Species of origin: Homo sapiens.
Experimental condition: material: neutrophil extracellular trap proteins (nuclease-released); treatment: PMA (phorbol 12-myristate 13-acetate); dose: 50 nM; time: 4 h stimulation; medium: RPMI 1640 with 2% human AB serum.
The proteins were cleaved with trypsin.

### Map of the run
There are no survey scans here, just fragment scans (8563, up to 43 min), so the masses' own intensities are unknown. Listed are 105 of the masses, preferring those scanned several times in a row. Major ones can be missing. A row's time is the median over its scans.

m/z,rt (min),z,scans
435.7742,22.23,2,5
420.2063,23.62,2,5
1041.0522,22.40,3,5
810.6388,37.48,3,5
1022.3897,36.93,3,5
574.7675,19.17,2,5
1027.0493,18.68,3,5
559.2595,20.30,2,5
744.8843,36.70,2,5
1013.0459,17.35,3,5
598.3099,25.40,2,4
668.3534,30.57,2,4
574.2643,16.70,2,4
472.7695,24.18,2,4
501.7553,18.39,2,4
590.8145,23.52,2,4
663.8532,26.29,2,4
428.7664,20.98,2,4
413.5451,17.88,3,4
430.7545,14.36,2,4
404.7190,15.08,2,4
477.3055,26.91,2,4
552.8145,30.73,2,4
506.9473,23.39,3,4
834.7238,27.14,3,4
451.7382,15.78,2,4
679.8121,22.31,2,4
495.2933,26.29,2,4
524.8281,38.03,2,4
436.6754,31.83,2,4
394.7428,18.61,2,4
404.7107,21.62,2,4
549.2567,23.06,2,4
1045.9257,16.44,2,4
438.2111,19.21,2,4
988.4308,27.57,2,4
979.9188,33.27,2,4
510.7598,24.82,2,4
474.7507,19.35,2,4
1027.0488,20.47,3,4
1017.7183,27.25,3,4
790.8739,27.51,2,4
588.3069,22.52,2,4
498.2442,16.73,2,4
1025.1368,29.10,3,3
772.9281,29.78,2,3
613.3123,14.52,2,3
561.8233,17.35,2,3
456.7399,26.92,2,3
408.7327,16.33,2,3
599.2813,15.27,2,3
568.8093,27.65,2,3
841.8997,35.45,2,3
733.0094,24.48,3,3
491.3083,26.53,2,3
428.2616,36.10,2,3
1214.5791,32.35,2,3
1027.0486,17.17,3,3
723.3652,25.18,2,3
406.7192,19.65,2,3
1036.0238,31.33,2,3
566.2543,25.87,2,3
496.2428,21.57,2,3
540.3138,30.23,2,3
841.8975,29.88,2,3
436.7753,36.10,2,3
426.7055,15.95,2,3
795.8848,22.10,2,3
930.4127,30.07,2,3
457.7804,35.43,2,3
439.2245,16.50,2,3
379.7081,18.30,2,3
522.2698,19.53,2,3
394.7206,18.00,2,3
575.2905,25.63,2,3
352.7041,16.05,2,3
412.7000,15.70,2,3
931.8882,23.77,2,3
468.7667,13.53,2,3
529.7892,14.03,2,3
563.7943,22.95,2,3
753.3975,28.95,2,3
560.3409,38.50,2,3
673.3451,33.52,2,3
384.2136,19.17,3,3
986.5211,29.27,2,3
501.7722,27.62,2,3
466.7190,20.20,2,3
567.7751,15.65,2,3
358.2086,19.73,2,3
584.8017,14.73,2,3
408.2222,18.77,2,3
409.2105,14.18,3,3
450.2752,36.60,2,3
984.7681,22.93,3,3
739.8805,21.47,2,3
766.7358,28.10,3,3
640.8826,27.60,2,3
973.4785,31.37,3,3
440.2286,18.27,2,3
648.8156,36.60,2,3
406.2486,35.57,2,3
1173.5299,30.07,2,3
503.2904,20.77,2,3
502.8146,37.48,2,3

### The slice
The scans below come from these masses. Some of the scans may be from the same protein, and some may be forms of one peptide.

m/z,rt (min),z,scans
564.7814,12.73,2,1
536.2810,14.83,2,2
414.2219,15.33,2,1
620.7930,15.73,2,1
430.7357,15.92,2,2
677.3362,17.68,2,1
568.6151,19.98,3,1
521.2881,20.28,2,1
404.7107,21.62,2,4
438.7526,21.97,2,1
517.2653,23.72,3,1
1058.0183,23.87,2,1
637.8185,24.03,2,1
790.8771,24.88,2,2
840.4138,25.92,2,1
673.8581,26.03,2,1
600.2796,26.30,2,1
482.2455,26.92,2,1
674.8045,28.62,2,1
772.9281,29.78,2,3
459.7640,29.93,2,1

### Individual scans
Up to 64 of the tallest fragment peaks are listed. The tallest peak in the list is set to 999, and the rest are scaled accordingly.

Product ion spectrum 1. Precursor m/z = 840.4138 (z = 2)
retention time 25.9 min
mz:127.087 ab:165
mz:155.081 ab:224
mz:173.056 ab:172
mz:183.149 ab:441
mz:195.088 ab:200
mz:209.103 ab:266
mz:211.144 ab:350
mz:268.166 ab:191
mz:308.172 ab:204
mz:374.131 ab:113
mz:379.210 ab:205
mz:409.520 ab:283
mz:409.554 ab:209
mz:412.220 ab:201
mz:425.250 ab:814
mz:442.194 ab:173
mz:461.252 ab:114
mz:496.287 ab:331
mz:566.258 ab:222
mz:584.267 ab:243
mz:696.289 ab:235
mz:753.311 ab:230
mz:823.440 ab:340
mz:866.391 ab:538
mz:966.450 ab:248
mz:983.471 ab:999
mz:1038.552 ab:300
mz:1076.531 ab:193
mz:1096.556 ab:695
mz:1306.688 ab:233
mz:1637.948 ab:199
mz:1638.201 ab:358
Candidate peptides:
* GDSGGPLLC[Carbamidomethyl]NNVAHGIV [90%]
From: Cathepsin G (CTSG, P08311)
Fragment annotation: 425.250 [y4], 496.287 [y5], 823.440 [y8], 412.220 [y8++], 983.471 [y9], 1096.556 [y10], 1306.688 [y12], 173.056 [b2], 374.131 [b5], 584.267 [b7], 966.450 [y9-NH3], 566.258 [b7-H2O], 127.087 [int GP-CO], 155.081 [int GP], 183.149 [int PL-CO], 195.088 [int HG], 209.103 [int AH], 211.144 [int PL], 268.166 [int GPL], 308.172 [int VAH], 379.210 [int AHGI]

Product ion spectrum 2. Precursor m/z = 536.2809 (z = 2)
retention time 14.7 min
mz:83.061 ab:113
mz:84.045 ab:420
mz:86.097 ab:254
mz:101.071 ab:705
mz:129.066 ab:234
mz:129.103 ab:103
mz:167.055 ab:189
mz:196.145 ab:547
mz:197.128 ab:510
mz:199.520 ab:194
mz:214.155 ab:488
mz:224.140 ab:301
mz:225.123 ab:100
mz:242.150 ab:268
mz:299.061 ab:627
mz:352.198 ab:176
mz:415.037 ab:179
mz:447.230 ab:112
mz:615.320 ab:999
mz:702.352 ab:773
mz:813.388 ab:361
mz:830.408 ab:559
Candidate peptides:
* QIQSPAGQSR [90%]
From: Cathepsin G (CTSG, P08311)
Fragment annotation: 447.230 [y4], 615.320 [y6], 702.352 [y7], 830.408 [y8], 242.150 [b2], 813.388 [y8-NH3], 224.140 [b2-H2O], 225.123 [b2-NH3], 352.198 [b3-H2O], 101.071 [a1], 214.155 [a2], 129.066 [int AG], 84.045 [Q-NH3 immonium], 86.097 [L/I immonium]

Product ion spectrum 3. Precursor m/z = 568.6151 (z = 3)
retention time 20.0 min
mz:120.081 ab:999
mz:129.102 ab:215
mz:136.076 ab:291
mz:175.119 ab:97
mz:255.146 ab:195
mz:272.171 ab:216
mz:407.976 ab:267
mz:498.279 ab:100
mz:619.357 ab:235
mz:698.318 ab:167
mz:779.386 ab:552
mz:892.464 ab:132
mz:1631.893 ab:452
Candidate peptides:
* FC[Carbamidomethyl]RPHNIC[Carbamidomethyl]TFVPR [99%]
From: Myeloblastin (PRTN3, P24158)
Fragment annotation: 175.119 [y1], 272.171 [y2], 619.357 [y5], 779.386 [y6], 892.464 [y7], 698.318 [b5], 255.146 [y2-NH3], 120.081 [F immonium]

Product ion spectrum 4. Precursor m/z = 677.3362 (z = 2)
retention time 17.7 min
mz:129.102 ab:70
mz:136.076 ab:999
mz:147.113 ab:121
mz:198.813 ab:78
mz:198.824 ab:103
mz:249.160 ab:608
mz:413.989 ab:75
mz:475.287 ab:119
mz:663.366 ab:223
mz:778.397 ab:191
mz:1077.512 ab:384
Candidate peptides:
* IYGNQDTSSQLK [90%]
From: Inter-alpha-trypsin inhibitor heavy chain H2 (ITIH2, P19823)
Fragment annotation: 147.113 [y1], 475.287 [y4], 663.366 [y6], 778.397 [y7], 1077.512 [y10], 129.102 [y1-H2O], 249.160 [a2], 136.076 [Y immonium]

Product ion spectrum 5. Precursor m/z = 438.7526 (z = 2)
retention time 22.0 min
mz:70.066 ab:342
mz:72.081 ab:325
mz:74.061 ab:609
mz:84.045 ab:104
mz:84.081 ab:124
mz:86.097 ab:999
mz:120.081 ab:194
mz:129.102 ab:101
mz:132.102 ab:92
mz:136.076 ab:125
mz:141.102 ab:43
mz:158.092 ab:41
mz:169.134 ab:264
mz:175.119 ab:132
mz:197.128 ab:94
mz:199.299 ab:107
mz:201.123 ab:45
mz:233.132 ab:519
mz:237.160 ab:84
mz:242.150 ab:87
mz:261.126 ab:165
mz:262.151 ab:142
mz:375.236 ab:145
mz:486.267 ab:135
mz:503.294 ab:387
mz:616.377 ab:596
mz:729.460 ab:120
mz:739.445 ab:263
Candidate peptides:
* M[Oxidation]LLQLSR [99%]
From: Cathepsin G (CTSG, P08311)
Fragment annotation: 175.119 [y1], 262.151 [y2], 375.236 [y3], 503.294 [y4], 616.377 [y5], 729.460 [y6], 261.126 [b2], 158.092 [y1-NH3], 486.267 [y4-NH3], 197.128 [b2-CH4SO], 233.132 [a2], 201.123 [int LS], 242.150 [int LQ], 84.045 [Q-NH3 immonium], 86.097 [L/I immonium]

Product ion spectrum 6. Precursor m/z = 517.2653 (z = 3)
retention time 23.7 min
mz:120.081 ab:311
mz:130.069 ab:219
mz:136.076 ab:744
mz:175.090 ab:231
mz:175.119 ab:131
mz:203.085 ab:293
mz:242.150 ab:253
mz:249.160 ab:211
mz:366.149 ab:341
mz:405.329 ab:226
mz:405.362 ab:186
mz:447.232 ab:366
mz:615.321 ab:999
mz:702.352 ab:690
Relative to scan 2, this peptide measures about 478.23 Da heavier. The peaks in common include that scan's y4, y6 and y7.
Candidate peptides:
* MAYLQIQSPAGQSR [90%]
From: Cathepsin G (CTSG, P08311)
Fragment annotation: 175.119 [y1], 447.232 [y4], 615.321 [y6], 702.352 [y7], 203.085 [b2], 366.149 [b3], 175.090 [a2], 242.150 [int LQ], 136.076 [Y immonium]

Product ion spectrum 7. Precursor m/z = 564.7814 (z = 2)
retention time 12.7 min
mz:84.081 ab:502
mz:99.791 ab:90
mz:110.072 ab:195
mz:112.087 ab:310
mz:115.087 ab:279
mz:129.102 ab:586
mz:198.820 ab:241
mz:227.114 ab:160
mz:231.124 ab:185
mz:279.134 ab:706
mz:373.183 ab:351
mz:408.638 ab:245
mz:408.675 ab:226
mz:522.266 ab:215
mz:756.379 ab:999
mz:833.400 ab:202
Candidate peptides:
* ESRPHSRPY [75%]
From: Cathepsin G (CTSG, P08311), if the peptide is right
Fragment annotation: 279.134 [y2], 522.266 [y4], 756.379 [y6], 373.183 [b3], 833.400 [b7-NH3], 110.072 [H immonium], 112.087 [R-NH3 immonium]

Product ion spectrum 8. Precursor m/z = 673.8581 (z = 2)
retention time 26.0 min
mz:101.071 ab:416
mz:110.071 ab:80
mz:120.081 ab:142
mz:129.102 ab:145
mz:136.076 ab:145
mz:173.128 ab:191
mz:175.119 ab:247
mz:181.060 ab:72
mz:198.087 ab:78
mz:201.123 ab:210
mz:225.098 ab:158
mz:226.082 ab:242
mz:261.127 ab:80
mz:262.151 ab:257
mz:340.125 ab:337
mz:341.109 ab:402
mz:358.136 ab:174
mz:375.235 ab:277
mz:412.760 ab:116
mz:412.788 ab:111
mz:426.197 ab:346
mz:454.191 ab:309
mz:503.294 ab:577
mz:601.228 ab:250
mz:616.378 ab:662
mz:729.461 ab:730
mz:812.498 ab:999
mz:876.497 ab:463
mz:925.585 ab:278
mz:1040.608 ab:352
Against scan 5, this peptide measures about 470.21 Da heavier. Shared peaks include that scan's y1, y2, y3, y4, y5 and y6.
Candidate peptides:
* QNDIM[Oxidation]LLQLSR [99%]
From: Cathepsin G (CTSG, P08311)
Fragment annotation: 175.119 [y1], 262.151 [y2], 375.235 [y3], 503.294 [y4], 616.378 [y5], 729.461 [y6], 876.497 [y7], 358.136 [b3], 812.498 [y7-CH4SO], 925.585 [y8-CH4SO], 1040.608 [y9-CH4SO], 225.098 [b2-H2O], 226.082 [b2-NH3], 340.125 [b3-H2O], 341.109 [b3-NH3], 454.191 [b4-NH3], 601.228 [b5-NH3], 101.071 [a1], 173.128 [int LS-CO], 201.123 [int LS], 261.127 [int IM[Oxidation]]

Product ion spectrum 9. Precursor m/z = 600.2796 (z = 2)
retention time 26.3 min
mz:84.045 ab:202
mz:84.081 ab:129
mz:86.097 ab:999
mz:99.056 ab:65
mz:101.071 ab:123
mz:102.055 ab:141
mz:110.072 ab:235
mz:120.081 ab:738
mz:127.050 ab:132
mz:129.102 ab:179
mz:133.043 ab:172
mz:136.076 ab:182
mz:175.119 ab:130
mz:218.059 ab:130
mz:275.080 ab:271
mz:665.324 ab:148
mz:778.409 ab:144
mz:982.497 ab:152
Candidate peptides:
* C[Carbamidomethyl]GGFLVREDF [85%]
From: Cathepsin G (CTSG, P08311)
Fragment annotation: 665.324 [y5], 778.409 [y6], 982.497 [y8], 218.059 [b2], 275.080 [b3], 133.043 [a1], 84.045 [E-H2O immonium], 86.097 [L/I immonium], 102.055 [E immonium], 120.081 [F immonium]

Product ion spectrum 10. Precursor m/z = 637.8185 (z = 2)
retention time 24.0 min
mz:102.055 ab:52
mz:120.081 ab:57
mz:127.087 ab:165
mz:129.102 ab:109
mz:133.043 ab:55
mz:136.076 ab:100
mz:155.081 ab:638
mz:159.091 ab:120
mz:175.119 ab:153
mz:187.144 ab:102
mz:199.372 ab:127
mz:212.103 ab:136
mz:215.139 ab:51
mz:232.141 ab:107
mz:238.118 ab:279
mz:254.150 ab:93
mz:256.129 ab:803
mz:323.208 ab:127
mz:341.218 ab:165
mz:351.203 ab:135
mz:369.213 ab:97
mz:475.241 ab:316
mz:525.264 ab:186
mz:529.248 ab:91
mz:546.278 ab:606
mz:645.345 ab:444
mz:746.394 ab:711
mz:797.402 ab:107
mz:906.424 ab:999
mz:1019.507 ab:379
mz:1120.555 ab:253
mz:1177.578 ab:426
Candidate peptides:
* PGTLC[Carbamidomethyl]TVAGWGR [99%]
From: Cathepsin G (CTSG, P08311)
Fragment annotation: 175.119 [y1], 232.141 [y2], 475.241 [y4], 546.278 [y5], 645.345 [y6], 746.394 [y7], 906.424 [y8], 1019.507 [y9], 1120.555 [y10], 1177.578 [y11], 155.081 [b2], 256.129 [b3], 369.213 [b4], 529.248 [b5], 238.118 [b3-H2O], 351.203 [b4-H2O], 127.087 [a2], 341.218 [a4], 187.144 [int TL-CO], 215.139 [int TL], 133.043 [C(cam) immonium], 159.091 [W immonium]

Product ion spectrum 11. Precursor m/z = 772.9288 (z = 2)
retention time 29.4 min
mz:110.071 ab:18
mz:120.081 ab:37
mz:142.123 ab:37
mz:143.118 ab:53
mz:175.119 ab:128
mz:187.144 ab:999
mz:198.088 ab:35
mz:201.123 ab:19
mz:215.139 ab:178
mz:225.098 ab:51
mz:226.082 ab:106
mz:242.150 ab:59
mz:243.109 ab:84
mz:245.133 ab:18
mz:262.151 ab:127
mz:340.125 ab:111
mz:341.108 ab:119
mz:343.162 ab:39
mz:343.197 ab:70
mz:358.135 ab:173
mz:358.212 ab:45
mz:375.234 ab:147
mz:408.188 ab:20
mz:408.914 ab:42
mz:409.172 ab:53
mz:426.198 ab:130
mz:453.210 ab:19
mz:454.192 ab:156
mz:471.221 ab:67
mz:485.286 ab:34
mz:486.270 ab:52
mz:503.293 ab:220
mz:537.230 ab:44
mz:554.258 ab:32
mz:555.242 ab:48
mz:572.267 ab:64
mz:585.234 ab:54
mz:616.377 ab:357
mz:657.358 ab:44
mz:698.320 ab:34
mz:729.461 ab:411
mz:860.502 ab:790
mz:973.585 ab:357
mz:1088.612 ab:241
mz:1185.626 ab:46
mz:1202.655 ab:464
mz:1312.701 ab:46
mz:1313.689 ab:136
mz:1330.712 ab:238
Compared with scan 8, the neutral mass is about 198.14 Da heavier. Recurring here: scan 8's y1, y2, y3, y4, y5 and y6.
Candidate peptides:
* TIQNDIMLLQLSR [99%]
From: Cathepsin G (CTSG, P08311)
Fragment annotation: 175.119 [y1], 262.151 [y2], 375.234 [y3], 503.293 [y4], 616.377 [y5], 729.461 [y6], 860.502 [y7], 973.585 [y8], 1088.612 [y9], 1202.655 [y10], 1330.712 [y11], 215.139 [b2], 343.197 [b3], 572.267 [b5], 358.212 [y3-NH3], 485.286 [y4-H2O], 486.270 [y4-NH3], 1185.626 [y10-NH3], 1312.701 [y11-H2O], 1313.689 [y11-NH3], 554.258 [b5-H2O], 555.242 [b5-NH3], 187.144 [a2], 201.123 [int LS], 242.150 [int IQ], 243.109 [int QN], 245.133 [int IM], 343.162 [int NDI], 358.135 [int QND], 471.221 [int IQND]

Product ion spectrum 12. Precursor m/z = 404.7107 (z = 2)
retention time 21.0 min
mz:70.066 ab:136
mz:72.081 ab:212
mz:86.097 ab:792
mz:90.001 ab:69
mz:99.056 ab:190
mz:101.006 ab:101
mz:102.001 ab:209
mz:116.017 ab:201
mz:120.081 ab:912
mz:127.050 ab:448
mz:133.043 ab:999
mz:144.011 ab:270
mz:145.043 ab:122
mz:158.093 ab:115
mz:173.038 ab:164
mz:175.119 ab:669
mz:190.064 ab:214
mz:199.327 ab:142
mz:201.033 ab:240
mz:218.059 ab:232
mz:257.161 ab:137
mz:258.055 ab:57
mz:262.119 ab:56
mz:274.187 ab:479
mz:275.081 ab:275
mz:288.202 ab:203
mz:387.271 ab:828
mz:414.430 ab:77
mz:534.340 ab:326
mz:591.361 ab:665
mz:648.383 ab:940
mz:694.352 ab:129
Compared with scan 9, this peptide measures about 391.14 Da lighter. Shared peaks include scan 9's b2 and b3. Moved by the same mass: scan 9's y5 to 274.187 (y2 here), y6 to 387.271 (y3 here), y8 to 591.361 (y5 here).
Candidate peptides:
* C[Carbamidomethyl]GGFLVR [99%]
From: Cathepsin G (CTSG, P08311)
Fragment annotation: 175.119 [y1], 274.187 [y2], 387.271 [y3], 534.340 [y4], 591.361 [y5], 648.383 [y6], 218.059 [b2], 275.081 [b3], 158.093 [y1-NH3], 257.161 [y2-NH3], 133.043 [a1], 190.064 [a2], 262.119 [int GGF], 72.081 [V immonium], 86.097 [L/I immonium], 120.081 [F immonium]

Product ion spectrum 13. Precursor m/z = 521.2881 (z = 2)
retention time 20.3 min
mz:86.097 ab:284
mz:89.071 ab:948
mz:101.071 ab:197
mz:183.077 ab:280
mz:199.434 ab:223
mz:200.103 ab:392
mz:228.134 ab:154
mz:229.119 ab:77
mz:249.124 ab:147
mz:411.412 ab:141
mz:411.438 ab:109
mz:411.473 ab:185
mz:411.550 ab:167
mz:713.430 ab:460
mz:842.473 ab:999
Candidate peptides:
* AQEGLRPGTL [60%]
From: Cathepsin G (CTSG, P08311), if the peptide is right
Fragment annotation: 713.430 [y7], 842.473 [y8], 200.103 [b2], 183.077 [b2-NH3], 86.097 [L/I immonium], 101.071 [Q immonium]

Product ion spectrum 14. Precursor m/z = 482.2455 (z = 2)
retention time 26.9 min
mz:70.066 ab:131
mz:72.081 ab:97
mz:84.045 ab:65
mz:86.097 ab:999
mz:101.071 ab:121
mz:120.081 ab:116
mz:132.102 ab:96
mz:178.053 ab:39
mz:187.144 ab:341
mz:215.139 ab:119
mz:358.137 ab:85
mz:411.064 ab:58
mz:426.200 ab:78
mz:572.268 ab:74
Candidate peptides:
* TIQNDIM[Oxidation]L [55%]
From: Cathepsin G (CTSG, P08311), if the peptide is right
Fragment annotation: 132.102 [y1], 215.139 [b2], 572.268 [b5], 187.144 [a2], 358.137 [int QND], 84.045 [Q-NH3 immonium], 86.097 [L/I immonium], 101.071 [Q immonium]

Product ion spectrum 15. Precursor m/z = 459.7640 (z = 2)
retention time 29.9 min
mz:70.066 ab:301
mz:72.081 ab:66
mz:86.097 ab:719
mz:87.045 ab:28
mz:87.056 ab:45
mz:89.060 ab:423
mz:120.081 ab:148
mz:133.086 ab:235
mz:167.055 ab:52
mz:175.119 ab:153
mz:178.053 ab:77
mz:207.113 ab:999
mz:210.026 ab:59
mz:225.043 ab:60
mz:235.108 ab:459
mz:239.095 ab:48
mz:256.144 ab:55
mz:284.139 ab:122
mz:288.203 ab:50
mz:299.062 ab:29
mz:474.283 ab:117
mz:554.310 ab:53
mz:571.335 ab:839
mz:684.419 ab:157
Candidate peptides:
* SFLPWIR [99%]
From: Cathepsin G (CTSG, P08311)
Fragment annotation: 175.119 [y1], 288.203 [y2], 474.283 [y3], 571.335 [y4], 684.419 [y5], 235.108 [b2], 554.310 [y4-NH3], 207.113 [a2], 256.144 [int PW-CO], 284.139 [int PW], 70.066 [P immonium], 86.097 [L/I immonium], 120.081 [F immonium]

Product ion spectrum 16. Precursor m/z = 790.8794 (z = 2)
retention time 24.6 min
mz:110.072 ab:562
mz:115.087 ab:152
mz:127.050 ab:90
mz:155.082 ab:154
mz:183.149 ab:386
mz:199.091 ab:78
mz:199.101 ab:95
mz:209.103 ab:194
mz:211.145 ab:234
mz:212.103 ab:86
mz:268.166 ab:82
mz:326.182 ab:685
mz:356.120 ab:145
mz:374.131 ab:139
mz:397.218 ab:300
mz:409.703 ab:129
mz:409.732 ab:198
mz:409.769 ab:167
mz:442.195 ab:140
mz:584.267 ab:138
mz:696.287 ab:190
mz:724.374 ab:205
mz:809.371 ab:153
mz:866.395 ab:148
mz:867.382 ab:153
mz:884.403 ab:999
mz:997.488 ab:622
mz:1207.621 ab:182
Against scan 1, the neutral mass is about 99.07 Da lighter. Shared peaks include that scan's b5 and b7. Shifted by that mass: scan 1's y4 to 326.182 (y3 here), y5 to 397.218 (y4 here), y8 to 724.374 (y7 here), y9 to 884.403 (y8 here), y10 to 997.488 (y9 here).
Candidate peptides:
* GDSGGPLLC[Carbamidomethyl]NNVAHGI [90%]
From: Cathepsin G (CTSG, P08311)
Fragment annotation: 326.182 [y3], 397.218 [y4], 724.374 [y7], 884.403 [y8], 997.488 [y9], 1207.621 [y11], 374.131 [b5], 584.267 [b7], 867.382 [y8-NH3], 356.120 [b5-H2O], 155.082 [int GP], 183.149 [int PL-CO], 209.103 [int AH], 211.145 [int PL], 212.103 [int GGP], 268.166 [int GPL], 110.072 [H immonium]

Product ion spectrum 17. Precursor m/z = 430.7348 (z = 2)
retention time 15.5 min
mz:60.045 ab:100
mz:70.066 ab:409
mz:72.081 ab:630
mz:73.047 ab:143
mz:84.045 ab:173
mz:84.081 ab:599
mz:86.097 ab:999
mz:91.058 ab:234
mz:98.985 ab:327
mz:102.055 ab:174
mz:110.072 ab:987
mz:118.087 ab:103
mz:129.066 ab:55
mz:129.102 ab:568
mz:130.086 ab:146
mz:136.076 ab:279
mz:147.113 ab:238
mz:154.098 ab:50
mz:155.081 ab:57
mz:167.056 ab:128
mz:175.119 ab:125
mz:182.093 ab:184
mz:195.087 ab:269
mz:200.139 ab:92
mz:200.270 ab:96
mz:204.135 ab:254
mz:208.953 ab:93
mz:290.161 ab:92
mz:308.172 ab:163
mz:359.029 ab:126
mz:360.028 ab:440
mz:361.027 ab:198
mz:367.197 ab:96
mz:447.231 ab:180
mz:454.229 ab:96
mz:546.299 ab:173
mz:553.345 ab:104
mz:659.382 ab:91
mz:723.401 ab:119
Candidate peptides:
* HGIVSYGK [99%]
From: Cathepsin G (CTSG, P08311)
Fragment annotation: 147.113 [y1], 204.135 [y2], 367.197 [y3], 454.229 [y4], 723.401 [y7], 195.087 [b2], 308.172 [b3], 129.102 [y1-H2O], 130.086 [y1-NH3], 290.161 [b3-H2O], 60.045 [S immonium], 72.081 [V immonium], 84.081 [K-NH3 immonium], 86.097 [L/I immonium], 110.072 [H immonium], 136.076 [Y immonium]

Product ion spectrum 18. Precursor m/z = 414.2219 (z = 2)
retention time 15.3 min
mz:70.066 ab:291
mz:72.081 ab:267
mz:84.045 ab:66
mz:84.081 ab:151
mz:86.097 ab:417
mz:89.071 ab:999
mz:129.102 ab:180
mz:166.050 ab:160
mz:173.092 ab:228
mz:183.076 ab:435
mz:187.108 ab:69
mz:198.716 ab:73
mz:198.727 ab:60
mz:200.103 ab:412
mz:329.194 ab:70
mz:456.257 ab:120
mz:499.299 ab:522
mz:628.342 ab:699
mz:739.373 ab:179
Candidate peptides:
* AQEGLRPG [99%]
From: Cathepsin G (CTSG, P08311)
Fragment annotation: 173.092 [y2], 329.194 [y3], 499.299 [y5], 628.342 [y6], 200.103 [b2], 739.373 [y7-NH3], 183.076 [b2-NH3], 456.257 [int EGLR], 70.066 [P immonium], 84.045 [E-H2O immonium], 86.097 [L/I immonium]

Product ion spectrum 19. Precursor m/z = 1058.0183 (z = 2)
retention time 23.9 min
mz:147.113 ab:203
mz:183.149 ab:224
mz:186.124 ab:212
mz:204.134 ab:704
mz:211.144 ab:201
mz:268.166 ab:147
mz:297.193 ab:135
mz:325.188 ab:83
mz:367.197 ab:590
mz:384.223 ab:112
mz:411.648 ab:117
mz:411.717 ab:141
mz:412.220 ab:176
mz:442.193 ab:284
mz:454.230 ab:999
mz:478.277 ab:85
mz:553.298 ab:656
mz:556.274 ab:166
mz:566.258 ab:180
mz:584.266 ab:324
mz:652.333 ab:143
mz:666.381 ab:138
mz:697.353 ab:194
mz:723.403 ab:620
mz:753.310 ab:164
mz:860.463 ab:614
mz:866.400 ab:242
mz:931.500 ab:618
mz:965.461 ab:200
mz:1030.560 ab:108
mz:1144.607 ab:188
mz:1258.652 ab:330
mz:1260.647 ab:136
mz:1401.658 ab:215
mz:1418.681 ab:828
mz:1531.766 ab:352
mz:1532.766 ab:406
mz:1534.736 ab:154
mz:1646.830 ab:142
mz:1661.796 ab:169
Against scan 1, the neutral mass is about 435.21 Da heavier. Recurring here: scan 1's b7. Moved by the same mass: scan 1's y4 to 860.463 (y8 here), y5 to 931.500 (y9 here), y8 to 1258.652 (y12 here), y9 to 1418.681 (y13 here), y10 to 1531.766 (y14 here).
Candidate peptides:
* GDSGGPLLC[Carbamidomethyl]NNVAHGIVSYGK [99%]
From: Cathepsin G (CTSG, P08311)
Fragment annotation: 147.113 [y1], 204.134 [y2], 367.197 [y3], 454.230 [y4], 553.298 [y5], 666.381 [y6], 723.403 [y7], 860.463 [y8], 931.500 [y9], 1030.560 [y10], 1144.607 [y11], 1258.652 [y12], 1418.681 [y13], 1531.766 [y14], 584.266 [b7], 697.353 [b8], 1661.796 [b17], 186.124 [y2-H2O], 1401.658 [y13-NH3], 566.258 [b7-H2O], 866.400 [b18-NH3++], 556.274 [a7], 183.149 [int PL-CO], 211.144 [int PL], 268.166 [int GPL], 325.188 [int GGPL], 1532.766 [y14 M+1]

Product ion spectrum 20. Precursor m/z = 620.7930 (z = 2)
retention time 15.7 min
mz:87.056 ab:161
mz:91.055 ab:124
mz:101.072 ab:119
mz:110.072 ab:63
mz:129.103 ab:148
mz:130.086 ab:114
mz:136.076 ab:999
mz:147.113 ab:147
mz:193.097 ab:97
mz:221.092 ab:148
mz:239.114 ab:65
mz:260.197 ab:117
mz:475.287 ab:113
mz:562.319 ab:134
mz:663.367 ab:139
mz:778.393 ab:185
Relative to scan 4, the neutral mass is about 113.09 Da lighter. The peaks in common include scan 4's y1, y4, y6 and y7.
Candidate peptides:
* YGNQDTSSQLK [99%]
From: Inter-alpha-trypsin inhibitor heavy chain H2 (ITIH2, P19823)
Fragment annotation: 147.113 [y1], 260.197 [y2], 475.287 [y4], 562.319 [y5], 663.367 [y6], 778.393 [y7], 221.092 [b2], 129.103 [y1-H2O], 130.086 [y1-NH3], 193.097 [a2], 87.056 [N immonium], 101.072 [Q immonium], 136.076 [Y immonium]

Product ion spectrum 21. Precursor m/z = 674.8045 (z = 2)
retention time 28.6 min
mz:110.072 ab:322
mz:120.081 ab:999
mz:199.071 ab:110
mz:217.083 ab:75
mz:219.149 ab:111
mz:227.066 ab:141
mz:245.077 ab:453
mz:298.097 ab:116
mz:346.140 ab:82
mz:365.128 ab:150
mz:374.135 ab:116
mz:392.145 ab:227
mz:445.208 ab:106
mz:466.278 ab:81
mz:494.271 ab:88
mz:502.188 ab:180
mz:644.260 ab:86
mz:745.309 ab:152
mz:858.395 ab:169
Candidate peptides:
* EDFVLTAAHC[Carbamidomethyl]W [99%]
From: Cathepsin G (CTSG, P08311)
Fragment annotation: 365.128 [y2], 502.188 [y3], 644.260 [y5], 745.309 [y6], 858.395 [y7], 245.077 [b2], 392.145 [b3], 227.066 [b2-H2O], 374.135 [b3-H2O], 217.083 [a2], 298.097 [int HC[Carbamidomethyl]], 110.072 [H immonium], 120.081 [F immonium]

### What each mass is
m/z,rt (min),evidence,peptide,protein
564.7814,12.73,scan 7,ESRPHSRPY (uncertain),"CTSG, if the peptide is right"
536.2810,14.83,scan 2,QIQSPAGQSR,CTSG
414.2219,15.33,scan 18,AQEGLRPG,CTSG
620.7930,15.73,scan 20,YGNQDTSSQLK,ITIH2
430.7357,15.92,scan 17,HGIVSYGK,CTSG
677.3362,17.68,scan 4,IYGNQDTSSQLK,ITIH2
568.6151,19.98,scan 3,FC[Carbamidomethyl]RPHNIC[Carbamidomethyl]TFVPR,PRTN3
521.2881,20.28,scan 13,AQEGLRPGTL (uncertain),"CTSG, if the peptide is right"
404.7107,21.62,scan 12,C[Carbamidomethyl]GGFLVR,CTSG
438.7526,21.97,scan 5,M[Oxidation]LLQLSR,CTSG
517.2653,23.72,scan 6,MAYLQIQSPAGQSR,CTSG
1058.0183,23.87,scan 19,GDSGGPLLC[Carbamidomethyl]NNVAHGIVSYGK,CTSG
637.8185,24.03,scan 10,PGTLC[Carbamidomethyl]TVAGWGR,CTSG
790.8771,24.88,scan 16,GDSGGPLLC[Carbamidomethyl]NNVAHGI,CTSG
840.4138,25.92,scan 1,GDSGGPLLC[Carbamidomethyl]NNVAHGIV,CTSG
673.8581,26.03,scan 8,QNDIM[Oxidation]LLQLSR,CTSG
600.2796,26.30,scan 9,C[Carbamidomethyl]GGFLVREDF,CTSG
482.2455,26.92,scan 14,TIQNDIM[Oxidation]L (uncertain),"CTSG, if the peptide is right"
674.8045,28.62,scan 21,EDFVLTAAHC[Carbamidomethyl]W,CTSG
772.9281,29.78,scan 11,TIQNDIMLLQLSR,CTSG
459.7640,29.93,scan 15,SFLPWIR,CTSG

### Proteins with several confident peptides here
- Scans 1, 2, 5, 6, 8, 9, 10, 11, 12, 15, 16, 17, 18, 19 and 21: 15 peptides of Cathepsin G (CTSG, P08311). These scans cover residues 35-66, 104-116, 132-149, 199-219 and 233-239 of its 255 residues. Scans 7, 13 and 14 may belong here too.
- Scans 4 and 20: 2 peptides of Inter-alpha-trypsin inhibitor heavy chain H2 (ITIH2, P19823). These scans cover residues 476-487 of its 946 residues.